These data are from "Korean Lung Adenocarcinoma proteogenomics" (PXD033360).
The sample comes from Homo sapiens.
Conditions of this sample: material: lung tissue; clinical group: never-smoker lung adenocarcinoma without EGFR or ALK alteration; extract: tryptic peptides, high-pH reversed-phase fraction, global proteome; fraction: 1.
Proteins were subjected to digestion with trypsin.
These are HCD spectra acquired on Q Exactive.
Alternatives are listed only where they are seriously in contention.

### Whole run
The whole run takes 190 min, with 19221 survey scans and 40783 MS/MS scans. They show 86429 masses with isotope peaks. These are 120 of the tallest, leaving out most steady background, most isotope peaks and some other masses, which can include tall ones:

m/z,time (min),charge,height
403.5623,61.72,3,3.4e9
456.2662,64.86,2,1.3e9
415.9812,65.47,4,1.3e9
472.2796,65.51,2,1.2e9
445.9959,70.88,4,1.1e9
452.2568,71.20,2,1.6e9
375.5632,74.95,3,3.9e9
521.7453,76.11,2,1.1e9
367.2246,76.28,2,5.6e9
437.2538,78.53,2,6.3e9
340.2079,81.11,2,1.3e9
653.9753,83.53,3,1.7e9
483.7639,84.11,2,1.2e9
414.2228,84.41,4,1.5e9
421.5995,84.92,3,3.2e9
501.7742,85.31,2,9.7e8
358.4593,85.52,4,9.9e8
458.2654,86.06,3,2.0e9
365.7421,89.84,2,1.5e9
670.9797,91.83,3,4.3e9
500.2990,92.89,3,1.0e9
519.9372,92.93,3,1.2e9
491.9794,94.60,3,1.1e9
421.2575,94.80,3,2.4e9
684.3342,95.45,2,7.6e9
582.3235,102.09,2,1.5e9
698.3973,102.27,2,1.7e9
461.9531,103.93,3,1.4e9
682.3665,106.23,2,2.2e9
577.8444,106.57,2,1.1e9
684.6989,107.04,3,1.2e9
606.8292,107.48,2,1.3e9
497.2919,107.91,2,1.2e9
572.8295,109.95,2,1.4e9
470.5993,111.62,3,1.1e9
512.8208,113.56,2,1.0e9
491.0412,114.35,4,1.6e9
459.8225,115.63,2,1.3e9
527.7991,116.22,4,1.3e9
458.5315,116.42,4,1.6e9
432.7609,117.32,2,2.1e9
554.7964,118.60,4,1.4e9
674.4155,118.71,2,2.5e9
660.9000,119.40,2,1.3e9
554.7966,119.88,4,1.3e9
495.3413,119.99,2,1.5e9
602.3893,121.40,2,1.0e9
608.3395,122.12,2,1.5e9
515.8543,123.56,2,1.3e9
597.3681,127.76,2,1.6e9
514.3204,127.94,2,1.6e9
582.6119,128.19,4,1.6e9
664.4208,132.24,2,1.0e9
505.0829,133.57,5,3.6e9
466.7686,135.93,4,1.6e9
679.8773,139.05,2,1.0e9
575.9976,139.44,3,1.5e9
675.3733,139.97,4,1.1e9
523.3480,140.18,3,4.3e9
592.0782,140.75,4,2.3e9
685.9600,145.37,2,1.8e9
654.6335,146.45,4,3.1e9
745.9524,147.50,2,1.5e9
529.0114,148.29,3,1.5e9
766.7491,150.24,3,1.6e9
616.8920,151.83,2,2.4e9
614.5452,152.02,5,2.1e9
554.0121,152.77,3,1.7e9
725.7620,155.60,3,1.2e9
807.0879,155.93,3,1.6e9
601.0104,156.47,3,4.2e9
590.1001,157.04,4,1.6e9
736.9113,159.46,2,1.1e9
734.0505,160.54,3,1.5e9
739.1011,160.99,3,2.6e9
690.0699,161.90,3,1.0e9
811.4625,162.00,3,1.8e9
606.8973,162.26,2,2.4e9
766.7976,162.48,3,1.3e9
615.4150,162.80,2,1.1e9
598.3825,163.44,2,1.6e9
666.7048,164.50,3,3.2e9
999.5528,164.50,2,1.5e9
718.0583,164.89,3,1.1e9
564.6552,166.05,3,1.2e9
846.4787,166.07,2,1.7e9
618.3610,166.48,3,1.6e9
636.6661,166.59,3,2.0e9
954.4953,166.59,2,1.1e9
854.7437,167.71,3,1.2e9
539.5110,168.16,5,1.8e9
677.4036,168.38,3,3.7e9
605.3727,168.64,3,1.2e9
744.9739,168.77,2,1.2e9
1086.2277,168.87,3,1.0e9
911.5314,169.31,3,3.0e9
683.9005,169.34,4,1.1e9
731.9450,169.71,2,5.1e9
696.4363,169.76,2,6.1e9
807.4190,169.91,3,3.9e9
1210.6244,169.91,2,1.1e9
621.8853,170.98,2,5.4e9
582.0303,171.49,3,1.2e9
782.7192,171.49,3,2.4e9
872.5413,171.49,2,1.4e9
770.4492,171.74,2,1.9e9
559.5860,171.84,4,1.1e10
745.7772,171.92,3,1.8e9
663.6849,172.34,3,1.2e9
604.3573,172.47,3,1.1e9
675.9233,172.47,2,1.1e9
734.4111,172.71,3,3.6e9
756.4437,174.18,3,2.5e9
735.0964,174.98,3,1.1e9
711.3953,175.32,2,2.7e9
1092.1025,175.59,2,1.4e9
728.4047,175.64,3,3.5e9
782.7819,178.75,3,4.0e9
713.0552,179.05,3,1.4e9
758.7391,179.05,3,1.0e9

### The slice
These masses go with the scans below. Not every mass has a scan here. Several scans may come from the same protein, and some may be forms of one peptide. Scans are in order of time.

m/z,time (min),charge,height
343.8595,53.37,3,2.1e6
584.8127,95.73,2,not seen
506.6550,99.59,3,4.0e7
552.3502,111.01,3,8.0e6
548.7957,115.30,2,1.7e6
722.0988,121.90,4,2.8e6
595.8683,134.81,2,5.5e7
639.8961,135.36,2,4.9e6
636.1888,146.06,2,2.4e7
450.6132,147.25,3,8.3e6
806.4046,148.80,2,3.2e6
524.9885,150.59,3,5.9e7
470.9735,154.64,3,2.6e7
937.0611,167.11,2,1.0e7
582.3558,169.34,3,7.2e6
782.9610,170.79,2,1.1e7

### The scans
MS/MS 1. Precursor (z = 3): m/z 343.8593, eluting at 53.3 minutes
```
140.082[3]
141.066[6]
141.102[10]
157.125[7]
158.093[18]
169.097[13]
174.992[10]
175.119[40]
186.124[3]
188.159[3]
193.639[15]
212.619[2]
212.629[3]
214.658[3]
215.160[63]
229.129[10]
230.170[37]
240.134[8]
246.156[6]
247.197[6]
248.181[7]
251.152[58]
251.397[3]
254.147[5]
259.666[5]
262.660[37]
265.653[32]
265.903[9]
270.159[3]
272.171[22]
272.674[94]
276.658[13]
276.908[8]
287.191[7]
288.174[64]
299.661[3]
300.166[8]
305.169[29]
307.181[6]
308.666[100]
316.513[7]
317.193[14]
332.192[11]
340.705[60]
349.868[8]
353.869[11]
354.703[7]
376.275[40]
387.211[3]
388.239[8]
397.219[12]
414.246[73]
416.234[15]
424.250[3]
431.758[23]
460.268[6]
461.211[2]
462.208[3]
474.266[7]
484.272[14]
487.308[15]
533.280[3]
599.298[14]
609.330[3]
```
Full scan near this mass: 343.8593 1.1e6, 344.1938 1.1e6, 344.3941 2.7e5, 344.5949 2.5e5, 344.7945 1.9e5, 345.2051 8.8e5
Fragment annotation: 175.119 y1 +R, 246.156 y2 +A, 317.193 y3 +A, 414.246 y4 +P, 193.639 b1(2+) +(tmt)-R, 251.152 b2(2+) +D, 308.666 b3(2+) +D, 158.093 y1-NH3, 229.129 y2-NH3, 300.166 y3-NH3, 397.219 y4-NH3, 484.272 b2-NH3, 599.298 b3-NH3, 299.661 b3-H2O(2+), 240.134 PAA internal, 230.170 intact tag
Best candidate: (tmt)-RDDPAAR
Reliability: high
Protein: KH domain-containing, RNA-binding, signal transduction-associated protein 1 (KHDRBS1, Q07666)

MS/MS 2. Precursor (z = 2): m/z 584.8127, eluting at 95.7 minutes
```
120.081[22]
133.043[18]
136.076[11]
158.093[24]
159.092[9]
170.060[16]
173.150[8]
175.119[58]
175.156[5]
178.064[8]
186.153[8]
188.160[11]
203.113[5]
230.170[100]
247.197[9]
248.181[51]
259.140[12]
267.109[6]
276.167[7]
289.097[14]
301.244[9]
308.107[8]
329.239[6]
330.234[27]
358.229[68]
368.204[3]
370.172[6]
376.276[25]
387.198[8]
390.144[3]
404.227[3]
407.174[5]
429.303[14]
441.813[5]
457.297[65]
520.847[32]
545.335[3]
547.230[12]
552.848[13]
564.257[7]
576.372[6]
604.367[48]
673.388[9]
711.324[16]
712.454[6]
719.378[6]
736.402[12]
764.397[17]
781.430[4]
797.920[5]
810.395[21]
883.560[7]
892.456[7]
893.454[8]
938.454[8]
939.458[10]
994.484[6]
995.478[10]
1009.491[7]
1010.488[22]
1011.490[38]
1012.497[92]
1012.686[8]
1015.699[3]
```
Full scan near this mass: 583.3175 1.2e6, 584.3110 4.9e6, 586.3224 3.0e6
Fragment annotation: 175.119 y1 +R, 276.167 y2 +T, 404.227 y3 +Q, 564.257 y4 +C(cam), 711.324 y5 +F, 810.395 y6 +V, 358.229 b1 +(tmt)-Q, 457.297 b2 +V, 604.367 b3 +F, 764.397 b4 +C(cam), 892.456 b5 +Q, 158.093 y1-NH3, 259.140 y2-NH3, 387.198 y3-NH3, 547.230 y4-NH3, 330.234 a1, 429.303 a2, 576.372 a3, 736.402 a4, 289.097 C(cam)Q internal, 308.107 FC(cam) internal, 390.144 C(cam)QT internal, 407.174 VFC(cam) internal, 120.081 immonium F, 133.043 immonium C(cam), 230.170 intact tag, 893.454 b5 13C
Best candidate: (tmt)-QVFC(cam)QTR at M+1
Reliability: high
Protein: ADAMTS-like protein 1 (ADAMTSL1, Q8N6G6)

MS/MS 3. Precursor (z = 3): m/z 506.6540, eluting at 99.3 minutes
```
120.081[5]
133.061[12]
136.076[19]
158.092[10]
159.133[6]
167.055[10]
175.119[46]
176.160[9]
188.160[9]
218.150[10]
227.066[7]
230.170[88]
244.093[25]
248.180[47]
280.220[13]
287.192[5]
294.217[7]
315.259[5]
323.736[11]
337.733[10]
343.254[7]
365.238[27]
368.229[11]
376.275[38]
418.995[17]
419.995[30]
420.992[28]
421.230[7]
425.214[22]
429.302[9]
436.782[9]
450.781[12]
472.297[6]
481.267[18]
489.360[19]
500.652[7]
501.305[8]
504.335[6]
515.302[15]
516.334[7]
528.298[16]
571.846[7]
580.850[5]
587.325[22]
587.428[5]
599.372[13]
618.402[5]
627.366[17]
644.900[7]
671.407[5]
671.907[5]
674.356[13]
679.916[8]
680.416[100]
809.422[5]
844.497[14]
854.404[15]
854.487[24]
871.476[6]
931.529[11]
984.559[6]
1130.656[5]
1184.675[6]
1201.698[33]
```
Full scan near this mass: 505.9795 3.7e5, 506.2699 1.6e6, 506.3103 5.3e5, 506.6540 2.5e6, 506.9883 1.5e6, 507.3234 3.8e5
Fragment annotation: 376.275 y1 +K(tmt), 489.360 y2 +L, 618.402 y3 +E, 844.497 y5 +PE, 931.529 y6 +S, 587.428 b1 +(tmt)-K(tmt), 294.217 b1(2+), 337.733 b2(2+) +S, 450.781 b4(2+) +PE, 515.302 b5(2+) +E, 571.846 b6(2+) +L, 500.652 parent-H2O(3+), 230.170 intact tag
Best candidate: (tmt)-K(tmt)SPEELK(tmt)
Reliability: fairly high
Protein: Protein S100-G (S100G, P29377)

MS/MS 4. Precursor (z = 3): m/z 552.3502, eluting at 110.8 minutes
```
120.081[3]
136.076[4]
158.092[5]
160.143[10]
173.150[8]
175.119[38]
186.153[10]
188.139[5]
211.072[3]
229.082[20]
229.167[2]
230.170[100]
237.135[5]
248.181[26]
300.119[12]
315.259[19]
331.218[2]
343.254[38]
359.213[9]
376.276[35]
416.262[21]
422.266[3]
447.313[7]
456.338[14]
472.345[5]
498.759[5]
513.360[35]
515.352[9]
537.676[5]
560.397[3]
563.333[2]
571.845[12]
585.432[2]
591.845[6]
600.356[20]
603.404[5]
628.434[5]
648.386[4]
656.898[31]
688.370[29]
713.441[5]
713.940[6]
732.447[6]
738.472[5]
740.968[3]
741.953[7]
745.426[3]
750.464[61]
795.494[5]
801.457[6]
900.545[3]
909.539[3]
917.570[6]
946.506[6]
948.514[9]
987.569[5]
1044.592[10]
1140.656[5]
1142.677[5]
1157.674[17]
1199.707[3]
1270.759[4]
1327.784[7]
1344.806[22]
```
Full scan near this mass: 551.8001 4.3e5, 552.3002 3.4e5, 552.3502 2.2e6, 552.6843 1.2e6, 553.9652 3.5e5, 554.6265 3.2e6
Fragment annotation: 175.119 y1 +R, 917.570 y6, 1142.677 y8 +PQ, 571.845 y8(2+), 1199.707 y9 +G, 600.356 y9(2+), 656.898 y10(2+) +L, 343.254 b1 +(tmt)-I, 456.338 b2 +L, 513.360 b3 +G, 738.472 b5 +PQ, 795.494 b6 +G, 909.539 b7 +N, 740.968 b10(2+) +TIK(tmt), 158.092 y1-NH3, 515.352 y2-NH3, 628.434 y3-NH3, 422.266 y5-NH3(2+), 900.545 y6-NH3, 563.333 y8-NH3(2+), 591.845 y9-NH3(2+), 648.386 y10-NH3(2+), 732.447 b10-NH3(2+), 315.259 a1, 230.170 intact tag
Best candidate: (tmt)-ILGPQGNTIK(tmt)R
Reliability: high
Protein: KH domain-containing, RNA-binding, signal transduction-associated protein 1 (KHDRBS1, Q07666)

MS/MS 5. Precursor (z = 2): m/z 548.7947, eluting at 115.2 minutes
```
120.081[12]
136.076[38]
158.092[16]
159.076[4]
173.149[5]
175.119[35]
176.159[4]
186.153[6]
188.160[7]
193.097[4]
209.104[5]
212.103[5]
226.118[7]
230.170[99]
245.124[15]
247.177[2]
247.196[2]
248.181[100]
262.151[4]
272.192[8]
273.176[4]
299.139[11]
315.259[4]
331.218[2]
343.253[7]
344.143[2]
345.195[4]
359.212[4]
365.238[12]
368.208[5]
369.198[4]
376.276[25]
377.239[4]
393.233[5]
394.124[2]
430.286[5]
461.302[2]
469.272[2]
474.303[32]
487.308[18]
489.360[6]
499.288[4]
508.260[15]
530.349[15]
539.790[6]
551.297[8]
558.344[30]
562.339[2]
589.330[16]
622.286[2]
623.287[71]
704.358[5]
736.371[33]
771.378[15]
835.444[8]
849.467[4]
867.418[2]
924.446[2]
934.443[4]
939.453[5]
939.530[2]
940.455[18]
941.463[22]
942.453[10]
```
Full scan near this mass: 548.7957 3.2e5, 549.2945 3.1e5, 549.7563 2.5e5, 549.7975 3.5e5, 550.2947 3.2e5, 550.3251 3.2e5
Fragment annotation: 175.119 y1 +R, 262.151 y2 +S, 474.303 y4 +LV, 589.330 y5 +D, 704.358 y6 +D, 393.233 b1 +(tmt)-Y, 508.260 b2 +D, 623.287 b3 +D, 736.371 b4 +L, 835.444 b5 +V, 158.092 y1-NH3, 245.124 y2-NH3, 365.238 a1, 539.790 parent-H2O(2+), 344.143 DDL internal, 136.076 immonium Y, 230.170 intact tag
Best candidate: (tmt)-YDDLVSR
Reliability: high
Protein: ADAMTS-like protein 1 (ADAMTSL1, Q8N6G6)

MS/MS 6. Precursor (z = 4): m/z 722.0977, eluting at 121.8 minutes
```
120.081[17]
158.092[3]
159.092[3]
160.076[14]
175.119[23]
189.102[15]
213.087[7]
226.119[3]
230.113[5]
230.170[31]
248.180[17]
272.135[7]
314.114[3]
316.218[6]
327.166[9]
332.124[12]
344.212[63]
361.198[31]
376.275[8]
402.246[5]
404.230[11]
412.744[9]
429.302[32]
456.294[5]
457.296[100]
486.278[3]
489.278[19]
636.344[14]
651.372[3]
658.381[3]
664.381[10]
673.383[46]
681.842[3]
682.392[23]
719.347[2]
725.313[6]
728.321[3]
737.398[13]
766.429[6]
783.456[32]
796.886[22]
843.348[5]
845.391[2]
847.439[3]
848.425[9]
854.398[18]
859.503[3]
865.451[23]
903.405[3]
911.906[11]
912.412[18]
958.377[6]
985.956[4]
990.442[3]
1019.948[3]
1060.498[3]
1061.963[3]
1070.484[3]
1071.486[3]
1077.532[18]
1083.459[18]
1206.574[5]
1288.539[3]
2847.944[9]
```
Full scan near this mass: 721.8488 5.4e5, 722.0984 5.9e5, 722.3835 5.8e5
Fragment annotation: 175.119 y1 +R, 402.246 y3 +LN, 489.278 y4 +S, 636.344 y5 +F, 737.398 y6 +T, 865.451 y7 +Q, 1077.532 y9 +PD, 1206.574 y10 +E, 681.842 y11(2+) +R, 796.886 y13(2+) +TE, 854.398 y14(2+) +D, 911.906 y15(2+) +D, 344.212 b1 +(tmt)-N, 457.296 b2 +I, 158.092 y1-NH3, 272.135 y2-NH3, 847.439 y7-H2O, 848.425 y7-NH3, 1060.498 y9-NH3, 845.391 y14-H2O(2+), 903.405 y15-NH3(2+), 1019.948 y17-H2O(2+), 316.218 a1, 429.302 a2, 213.087 PD internal, 226.119 PQ internal, 230.113 QT internal, 120.081 immonium F, 230.170 intact tag, 912.412 y15(2+) 13C
Best candidate: (tmt)-NIPQM(ox)SFDDTEREPDQTFSLNR
Reliability: high
Protein: PITH domain-containing protein 1 (PITHD1, Q9GZP4)

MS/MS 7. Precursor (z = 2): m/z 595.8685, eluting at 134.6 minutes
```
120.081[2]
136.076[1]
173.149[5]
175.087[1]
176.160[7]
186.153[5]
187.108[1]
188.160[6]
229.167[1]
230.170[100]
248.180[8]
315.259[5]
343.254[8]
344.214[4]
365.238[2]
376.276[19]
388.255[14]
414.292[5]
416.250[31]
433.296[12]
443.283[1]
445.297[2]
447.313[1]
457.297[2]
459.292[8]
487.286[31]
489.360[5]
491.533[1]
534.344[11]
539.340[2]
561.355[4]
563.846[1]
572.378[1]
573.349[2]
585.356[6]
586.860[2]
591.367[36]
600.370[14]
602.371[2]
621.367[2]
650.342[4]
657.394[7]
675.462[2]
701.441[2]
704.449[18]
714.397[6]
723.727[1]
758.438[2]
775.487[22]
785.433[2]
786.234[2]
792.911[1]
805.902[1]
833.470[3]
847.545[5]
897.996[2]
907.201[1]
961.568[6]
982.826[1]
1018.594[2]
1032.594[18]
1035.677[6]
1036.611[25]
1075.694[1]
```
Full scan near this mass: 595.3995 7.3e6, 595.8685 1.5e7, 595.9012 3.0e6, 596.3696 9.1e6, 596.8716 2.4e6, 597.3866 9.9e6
Fragment annotation: 376.276 y1 +K(tmt), 433.296 y2 +G, 534.344 y3 +T, 591.367 y4 +G, 704.449 y5 +I, 775.487 y6 +A, 416.250 b1 +(tmt)-W, 487.286 b2 +A, 600.370 b3 +I, 657.394 b4 +G, 758.438 b5 +T, 344.214 y5-NH3(2+), 459.292 a2, 572.378 a3, 586.860 parent-H2O(2+), 230.170 intact tag
Best candidate: (tmt)-WAIGTGK(tmt)
Reliability: high
Protein: Triosephosphate isomerase (TPI1, P60174)

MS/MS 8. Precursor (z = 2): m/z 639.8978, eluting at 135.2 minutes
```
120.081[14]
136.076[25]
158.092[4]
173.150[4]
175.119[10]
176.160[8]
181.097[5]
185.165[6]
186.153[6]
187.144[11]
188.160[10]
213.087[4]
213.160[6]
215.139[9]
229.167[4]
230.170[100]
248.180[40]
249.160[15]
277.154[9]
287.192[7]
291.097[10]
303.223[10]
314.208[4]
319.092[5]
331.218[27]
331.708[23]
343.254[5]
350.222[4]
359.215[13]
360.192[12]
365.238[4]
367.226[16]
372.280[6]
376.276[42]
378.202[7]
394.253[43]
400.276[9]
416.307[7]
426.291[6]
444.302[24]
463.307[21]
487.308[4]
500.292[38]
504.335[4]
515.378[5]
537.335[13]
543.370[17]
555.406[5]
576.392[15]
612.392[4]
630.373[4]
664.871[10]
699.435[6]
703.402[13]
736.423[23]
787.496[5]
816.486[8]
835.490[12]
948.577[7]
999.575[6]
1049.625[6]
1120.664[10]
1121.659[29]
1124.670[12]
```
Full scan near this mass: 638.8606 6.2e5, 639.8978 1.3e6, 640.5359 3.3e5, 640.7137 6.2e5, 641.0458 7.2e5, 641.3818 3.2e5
Fragment annotation: 376.276 y1 +K(tmt), 463.307 y2 +S, 576.392 y3 +L, 736.423 y4 +C(cam), 835.490 y5 +V, 948.577 y6 +L, 331.218 b1 +(tmt)-T, 444.302 b2 +L, 543.370 b3 +V, 703.402 b4 +C(cam), 816.486 b5 +L, 426.291 b2-H2O, 303.223 a1, 416.307 a2, 515.378 a3, 230.170 intact tag
Best candidate: (tmt)-TLVC(cam)LSK(tmt)
Reliability: high
Protein: Conserved oligomeric Golgi complex subunit 3 (COG3, Q96JB2)

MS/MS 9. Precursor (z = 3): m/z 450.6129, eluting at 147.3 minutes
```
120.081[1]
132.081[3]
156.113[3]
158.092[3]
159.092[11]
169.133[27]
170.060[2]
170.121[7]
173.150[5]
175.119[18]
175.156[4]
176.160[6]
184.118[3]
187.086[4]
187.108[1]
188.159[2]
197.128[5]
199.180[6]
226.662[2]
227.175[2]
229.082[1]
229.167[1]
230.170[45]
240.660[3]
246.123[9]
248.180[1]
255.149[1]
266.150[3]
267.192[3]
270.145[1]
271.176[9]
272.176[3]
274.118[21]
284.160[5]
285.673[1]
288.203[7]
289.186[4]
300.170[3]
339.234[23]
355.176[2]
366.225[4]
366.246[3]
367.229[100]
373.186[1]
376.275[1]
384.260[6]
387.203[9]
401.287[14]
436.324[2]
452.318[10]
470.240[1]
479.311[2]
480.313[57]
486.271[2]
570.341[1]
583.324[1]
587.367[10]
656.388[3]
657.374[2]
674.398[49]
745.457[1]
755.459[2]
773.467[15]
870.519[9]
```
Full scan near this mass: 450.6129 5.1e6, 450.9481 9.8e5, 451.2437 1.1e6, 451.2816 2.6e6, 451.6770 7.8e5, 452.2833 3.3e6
Fragment annotation: 175.119 y1 +R, 288.203 y2 +I, 401.287 y3 +L, 587.367 y4 +W, 674.398 y5 +S, 773.467 y6 +V, 870.519 y7 +P, 367.229 b1 +(tmt)-H, 184.118 b1(2+), 480.313 b2 +I, 240.660 b2(2+), 289.186 b3(2+) +P, 158.092 y1-NH3, 271.176 y2-NH3, 384.260 y3-NH3, 570.341 y4-NH3, 285.673 y4-NH3(2+), 656.388 y5-H2O, 657.374 y5-NH3, 755.459 y6-H2O, 745.457 b5-H2O, 339.234 a1, 452.318 a2, 169.133 PV-CO internal, 187.108 VS internal, 197.128 PV internal, 199.180 LI-CO internal, 227.175 LI internal, 246.123 SW-CO internal, 266.150 PVS-H2O internal, 272.176 WL-CO internal, 274.118 SW internal, 284.160 PVS internal, 300.170 WL internal, 355.176 VSW-H2O internal, 373.186 VSW internal, 387.203 SWL internal, 470.240 PVSW internal, 486.271 VSWL internal, 583.324 PVSWL internal, 159.092 immonium W, 230.170 intact tag
Best candidate: (tmt)-HIPVSWLIR
Reliability: high
Protein: N-acylethanolamine-hydrolyzing acid amidase (NAAA, Q02083)

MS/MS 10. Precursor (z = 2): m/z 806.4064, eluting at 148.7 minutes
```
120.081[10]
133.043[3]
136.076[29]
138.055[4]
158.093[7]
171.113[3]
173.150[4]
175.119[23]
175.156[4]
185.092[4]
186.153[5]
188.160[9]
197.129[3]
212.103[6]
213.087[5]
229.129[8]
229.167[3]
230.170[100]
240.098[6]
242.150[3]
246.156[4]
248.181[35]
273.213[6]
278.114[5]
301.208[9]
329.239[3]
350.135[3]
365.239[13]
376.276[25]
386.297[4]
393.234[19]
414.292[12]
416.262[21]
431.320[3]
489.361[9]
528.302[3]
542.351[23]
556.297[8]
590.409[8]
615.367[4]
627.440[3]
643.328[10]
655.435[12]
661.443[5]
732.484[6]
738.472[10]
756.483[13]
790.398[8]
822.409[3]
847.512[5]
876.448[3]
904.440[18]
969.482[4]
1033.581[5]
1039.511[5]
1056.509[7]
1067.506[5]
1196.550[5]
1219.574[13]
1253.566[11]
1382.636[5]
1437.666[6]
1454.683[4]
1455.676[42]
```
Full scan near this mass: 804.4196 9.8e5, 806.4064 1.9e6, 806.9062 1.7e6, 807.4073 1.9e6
Fragment annotation: 175.119 y1 +R, 246.156 y2 +A, 416.262 y4 +GI, 822.409 y7 +NYE, 969.482 y8 +F, 1056.509 y9 +S, 1219.574 y10 +Y, 393.234 b1 +(tmt)-Y, 556.297 b2 +Y, 643.328 b3 +S, 790.398 b4 +F, 904.440 b5 +N, 1067.506 b6 +Y, 1196.550 b7 +E, 1253.566 b8 +G, 158.093 y1-NH3, 229.129 y2-NH3, 365.239 a1, 528.302 a2, 876.448 a5, 1039.511 a6, 242.150 GIA internal, 350.135 YEG internal, 120.081 immonium F, 136.076 immonium Y, 230.170 intact tag
Best candidate: (tmt)-YYSFNYEGIAR
Reliability: high
Protein: Ectonucleotide pyrophosphatase/phosphodiesterase family member 1 (ENPP1, P22413)

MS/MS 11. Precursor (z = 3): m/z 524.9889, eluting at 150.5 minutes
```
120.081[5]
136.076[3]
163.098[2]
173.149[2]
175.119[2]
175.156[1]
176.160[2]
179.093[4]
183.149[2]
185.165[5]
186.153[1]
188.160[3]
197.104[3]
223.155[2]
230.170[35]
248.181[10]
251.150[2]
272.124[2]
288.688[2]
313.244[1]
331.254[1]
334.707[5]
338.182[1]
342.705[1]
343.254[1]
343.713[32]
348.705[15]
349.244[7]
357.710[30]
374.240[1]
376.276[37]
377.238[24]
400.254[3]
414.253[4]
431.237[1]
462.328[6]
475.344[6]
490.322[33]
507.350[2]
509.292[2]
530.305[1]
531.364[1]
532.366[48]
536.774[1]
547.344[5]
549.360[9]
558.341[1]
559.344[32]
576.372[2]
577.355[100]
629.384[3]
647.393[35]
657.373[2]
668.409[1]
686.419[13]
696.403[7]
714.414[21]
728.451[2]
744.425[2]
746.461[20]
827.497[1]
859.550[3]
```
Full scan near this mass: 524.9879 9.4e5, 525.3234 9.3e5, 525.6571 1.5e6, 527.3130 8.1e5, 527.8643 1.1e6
Fragment annotation: 376.276 y1 +K(tmt), 475.344 y2 +V, 532.366 y3 +G, 647.393 y4 +D, 746.461 y5 +V, 859.550 y6 +L, 377.238 b1 +(tmt)-F, 490.322 b2 +L, 577.355 b3 +S, 714.414 b4 +H, 357.710 b4(2+), 827.497 b5 +L, 414.253 b5(2+), 629.384 y4-H2O, 728.451 y5-H2O, 559.344 b3-H2O, 696.403 b4-H2O, 348.705 b4-H2O(2+), 349.244 a1, 462.328 a2, 549.360 a3, 686.419 a4, 223.155 HL-CO internal, 251.150 HL internal, 272.124 VDG internal, 338.182 LSH internal, 120.081 immonium F, 230.170 intact tag
Best candidate: (tmt)-FLSHLVDGVK(tmt)
Reliability: high
Protein: Exportin-7 (XPO7, Q9UIA9)

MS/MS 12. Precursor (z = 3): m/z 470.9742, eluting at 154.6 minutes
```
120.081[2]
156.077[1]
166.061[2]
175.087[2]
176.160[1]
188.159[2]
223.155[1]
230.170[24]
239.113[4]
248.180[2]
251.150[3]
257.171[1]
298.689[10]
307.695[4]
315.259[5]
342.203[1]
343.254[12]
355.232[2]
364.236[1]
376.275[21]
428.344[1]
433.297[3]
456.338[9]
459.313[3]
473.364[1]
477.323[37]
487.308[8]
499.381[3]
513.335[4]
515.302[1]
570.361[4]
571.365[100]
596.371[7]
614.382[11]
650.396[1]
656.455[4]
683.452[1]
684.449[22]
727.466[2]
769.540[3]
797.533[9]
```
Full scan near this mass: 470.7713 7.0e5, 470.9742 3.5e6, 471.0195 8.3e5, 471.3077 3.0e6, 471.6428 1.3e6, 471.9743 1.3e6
Fragment annotation: 376.275 y1 +K(tmt), 477.323 y2 +T, 614.382 y3 +H, 307.695 y3(2+), 727.466 y4 +L, 364.236 y4(2+), 343.254 b1 +(tmt)-L, 456.338 b2 +L, 571.365 b3 +D, 684.449 b4 +I, 797.533 b5 +L, 459.313 y2-H2O, 596.371 y3-H2O, 298.689 y3-H2O(2+), 355.232 y4-H2O(2+), 315.259 a1, 428.344 a2, 656.455 a4, 769.540 a5, 223.155 LH-CO internal, 239.113 HT internal, 251.150 LH internal, 342.203 LDI internal, 230.170 intact tag
Best candidate: (tmt)-LLDILHTK(tmt)
Reliability: high
Protein: Caspase recruitment domain-containing protein 11 (CARD11, Q9BXL7)

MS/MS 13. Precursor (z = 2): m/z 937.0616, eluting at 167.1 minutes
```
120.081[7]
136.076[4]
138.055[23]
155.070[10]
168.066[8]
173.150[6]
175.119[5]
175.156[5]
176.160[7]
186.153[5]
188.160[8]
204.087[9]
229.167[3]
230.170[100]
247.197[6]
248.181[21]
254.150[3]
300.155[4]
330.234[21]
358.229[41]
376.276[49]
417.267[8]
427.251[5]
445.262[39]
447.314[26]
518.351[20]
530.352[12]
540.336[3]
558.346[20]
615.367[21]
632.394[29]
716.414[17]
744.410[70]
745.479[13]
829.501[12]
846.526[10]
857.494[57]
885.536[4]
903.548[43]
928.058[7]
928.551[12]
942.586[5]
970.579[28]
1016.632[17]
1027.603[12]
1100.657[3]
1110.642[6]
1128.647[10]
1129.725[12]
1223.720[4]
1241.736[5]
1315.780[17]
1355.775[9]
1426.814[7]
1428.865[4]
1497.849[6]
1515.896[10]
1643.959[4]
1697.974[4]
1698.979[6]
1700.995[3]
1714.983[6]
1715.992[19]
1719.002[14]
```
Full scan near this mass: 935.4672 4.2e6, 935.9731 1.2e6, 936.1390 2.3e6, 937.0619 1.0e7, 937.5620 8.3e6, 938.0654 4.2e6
Fragment annotation: 376.276 y1 +K(tmt), 447.314 y2 +A, 518.351 y3 +A, 632.394 y4 +N, 745.479 y5 +L, 846.526 y6 +T, 903.548 y7 +G, 1016.632 y8 +I, 1129.725 y9 +L, 1315.780 y11 +GE, 1428.865 y12 +L, 1515.896 y13 +S, 358.229 b1 +(tmt)-Q, 445.262 b2 +S, 558.346 b3 +L, 615.367 b4 +G, 744.410 b5 +E, 857.494 b6 +L, 970.579 b7 +I, 1027.603 b8 +G, 1128.647 b9 +T, 1241.736 b10 +L, 1355.775 b11 +N, 1426.814 b12 +A, 1497.849 b13 +A, 829.501 y6-NH3, 885.536 y7-H2O, 427.251 b2-H2O, 540.336 b3-H2O, 1110.642 b9-H2O, 1223.720 b10-H2O, 330.234 a1, 417.267 a2, 530.352 a3, 716.414 a5, 942.586 a7, 1100.657 a9, 928.058 parent-H2O(2+), 928.551 parent-NH3(2+), 300.155 LGE internal, 230.170 intact tag
Best candidate: (tmt)-QSLGELIGTLNAAK(tmt)
Reliability: high
Protein: Triosephosphate isomerase (TPI1, P60174)

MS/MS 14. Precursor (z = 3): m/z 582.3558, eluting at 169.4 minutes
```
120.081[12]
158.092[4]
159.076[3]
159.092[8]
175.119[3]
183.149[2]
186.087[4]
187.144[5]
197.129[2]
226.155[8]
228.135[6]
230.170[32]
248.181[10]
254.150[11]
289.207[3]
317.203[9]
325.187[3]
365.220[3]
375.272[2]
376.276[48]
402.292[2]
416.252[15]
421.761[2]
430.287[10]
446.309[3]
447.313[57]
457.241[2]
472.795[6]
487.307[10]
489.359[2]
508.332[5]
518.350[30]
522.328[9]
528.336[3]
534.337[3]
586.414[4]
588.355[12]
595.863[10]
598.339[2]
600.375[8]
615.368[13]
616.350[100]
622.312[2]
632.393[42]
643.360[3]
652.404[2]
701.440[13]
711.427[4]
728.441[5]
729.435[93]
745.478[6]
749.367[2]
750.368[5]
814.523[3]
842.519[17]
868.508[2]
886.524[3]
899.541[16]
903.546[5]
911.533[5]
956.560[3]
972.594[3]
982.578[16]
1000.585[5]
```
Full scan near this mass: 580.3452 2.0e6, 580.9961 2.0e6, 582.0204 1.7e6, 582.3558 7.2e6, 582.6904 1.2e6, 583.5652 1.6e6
Against scan 13, the neutral mass is about 128.06 Da lighter. Shared peaks include scan 13's y1, y2, y3, y4, y5 and y7. Shifted by that mass: scan 13's b2 to 317.203 (b1 here), b3 to 430.287 (b2 here), b4 to 487.307 (b3 here), b5 to 616.350 (b4 here), b6 to 729.435 (b5 here).
Fragment annotation: 376.276 y1 +K(tmt), 447.313 y2 +A, 518.350 y3 +A, 632.393 y4 +N, 745.478 y5 +L, 903.546 y7 +GT, 317.203 b1 +(tmt)-S, 430.287 b2 +L, 487.307 b3 +G, 616.350 b4 +E, 729.435 b5 +L, 842.519 b6 +I, 899.541 b7 +G, 1000.585 b8 +T, 615.368 y4-NH3, 886.524 y7-NH3, 598.339 b4-H2O, 711.427 b5-H2O, 982.578 b8-H2O, 289.207 a1, 402.292 a2, 588.355 a4, 701.440 a5, 814.523 a6, 972.594 a8, 158.092 NA-CO internal, 159.076 GT internal, 186.087 NA internal, 228.135 LN internal, 230.170 intact tag
Best candidate: (tmt)-SLGELIGTLNAAK(tmt)
Reliability: high
Protein: Triosephosphate isomerase (TPI1, P60174)

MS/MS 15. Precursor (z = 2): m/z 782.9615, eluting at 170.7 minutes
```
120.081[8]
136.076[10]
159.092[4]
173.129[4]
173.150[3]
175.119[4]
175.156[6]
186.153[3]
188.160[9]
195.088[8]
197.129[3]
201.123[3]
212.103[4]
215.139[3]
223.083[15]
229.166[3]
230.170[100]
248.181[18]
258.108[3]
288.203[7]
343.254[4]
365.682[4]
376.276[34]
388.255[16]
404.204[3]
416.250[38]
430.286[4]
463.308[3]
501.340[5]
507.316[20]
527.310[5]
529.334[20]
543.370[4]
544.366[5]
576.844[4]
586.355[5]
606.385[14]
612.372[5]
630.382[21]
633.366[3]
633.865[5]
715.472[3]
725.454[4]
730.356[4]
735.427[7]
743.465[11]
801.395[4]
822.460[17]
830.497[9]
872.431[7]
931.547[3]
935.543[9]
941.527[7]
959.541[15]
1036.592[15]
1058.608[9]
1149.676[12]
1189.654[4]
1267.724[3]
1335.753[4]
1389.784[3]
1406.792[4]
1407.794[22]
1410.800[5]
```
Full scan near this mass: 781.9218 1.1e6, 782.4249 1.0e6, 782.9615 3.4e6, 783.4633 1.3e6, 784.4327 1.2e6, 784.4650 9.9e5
Fragment annotation: 376.276 y1 +K(tmt), 507.316 y2 +M, 606.385 y3 +V, 735.427 y4 +E, 822.460 y5 +S, 935.543 y6 +L, 1036.592 y7 +T, 1149.676 y8 +L, 416.250 b1 +(tmt)-W, 529.334 b2 +L, 630.382 b3 +T, 743.465 b4 +L, 830.497 b5 +S, 959.541 b6 +E, 1058.608 b7 +V, 1189.654 b8 +M, 612.372 b3-H2O, 725.454 b4-H2O, 941.527 b6-H2O, 388.255 a1, 501.340 a2, 715.472 a4, 931.547 a6, 173.129 LS-CO internal, 197.129 LT-H2O internal, 201.123 LS internal, 215.139 LT internal, 159.092 immonium W, 230.170 intact tag
Best candidate: (tmt)-WLTLSEVMK(tmt)
Reliability: high
Protein: Rhophilin-2 (RHPN2, Q8IUC4)

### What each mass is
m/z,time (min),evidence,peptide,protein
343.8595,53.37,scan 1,(tmt)-RDDPAAR,KHDRBS1
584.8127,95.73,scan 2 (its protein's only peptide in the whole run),(tmt)-QVFC(cam)QTR at M+1,ADAMTSL1 (rests on one peptide)
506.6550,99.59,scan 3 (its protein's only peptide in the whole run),(tmt)-K(tmt)SPEELK(tmt),S100G (rests on one peptide)
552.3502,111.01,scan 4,(tmt)-ILGPQGNTIK(tmt)R,KHDRBS1
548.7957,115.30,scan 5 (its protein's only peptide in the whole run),(tmt)-YDDLVSR,ADAMTSL1 (rests on one peptide)
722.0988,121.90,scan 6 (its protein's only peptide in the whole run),(tmt)-NIPQM(ox)SFDDTEREPDQTFSLNR,PITHD1 (rests on one peptide)
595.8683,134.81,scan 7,(tmt)-WAIGTGK(tmt),TPI1
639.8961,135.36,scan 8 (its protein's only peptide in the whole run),(tmt)-TLVC(cam)LSK(tmt),COG3 (rests on one peptide)
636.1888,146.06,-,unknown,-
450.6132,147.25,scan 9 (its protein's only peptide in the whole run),(tmt)-HIPVSWLIR,NAAA (rests on one peptide)
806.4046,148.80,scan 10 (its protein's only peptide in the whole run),(tmt)-YYSFNYEGIAR,ENPP1 (rests on one peptide)
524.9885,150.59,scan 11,(tmt)-FLSHLVDGVK(tmt),XPO7
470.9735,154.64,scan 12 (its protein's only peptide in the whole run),(tmt)-LLDILHTK(tmt),CARD11 (rests on one peptide)
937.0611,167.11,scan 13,(tmt)-QSLGELIGTLNAAK(tmt),TPI1
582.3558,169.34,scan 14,(tmt)-SLGELIGTLNAAK(tmt),TPI1
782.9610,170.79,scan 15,(tmt)-WLTLSEVMK(tmt),RHPN2

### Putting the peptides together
- Scans 1 and 4: 2 peptides of KH domain-containing, RNA-binding, signal transduction-associated protein 1 (KHDRBS1, Q07666). These scans cover residues 4-10 and 176-186 of its 443 residues.
- Scans 2 and 5: 2 peptides of ADAMTS-like protein 1 (ADAMTSL1, Q8N6G6). These scans cover residues 1021-1027 and 1633-1639 of its 1762 residues.
- Scans 7, 13 and 14: 3 peptides of Triosephosphate isomerase (TPI1, P60174). These scans cover residues 20-33 and 169-175 of its 249 residues.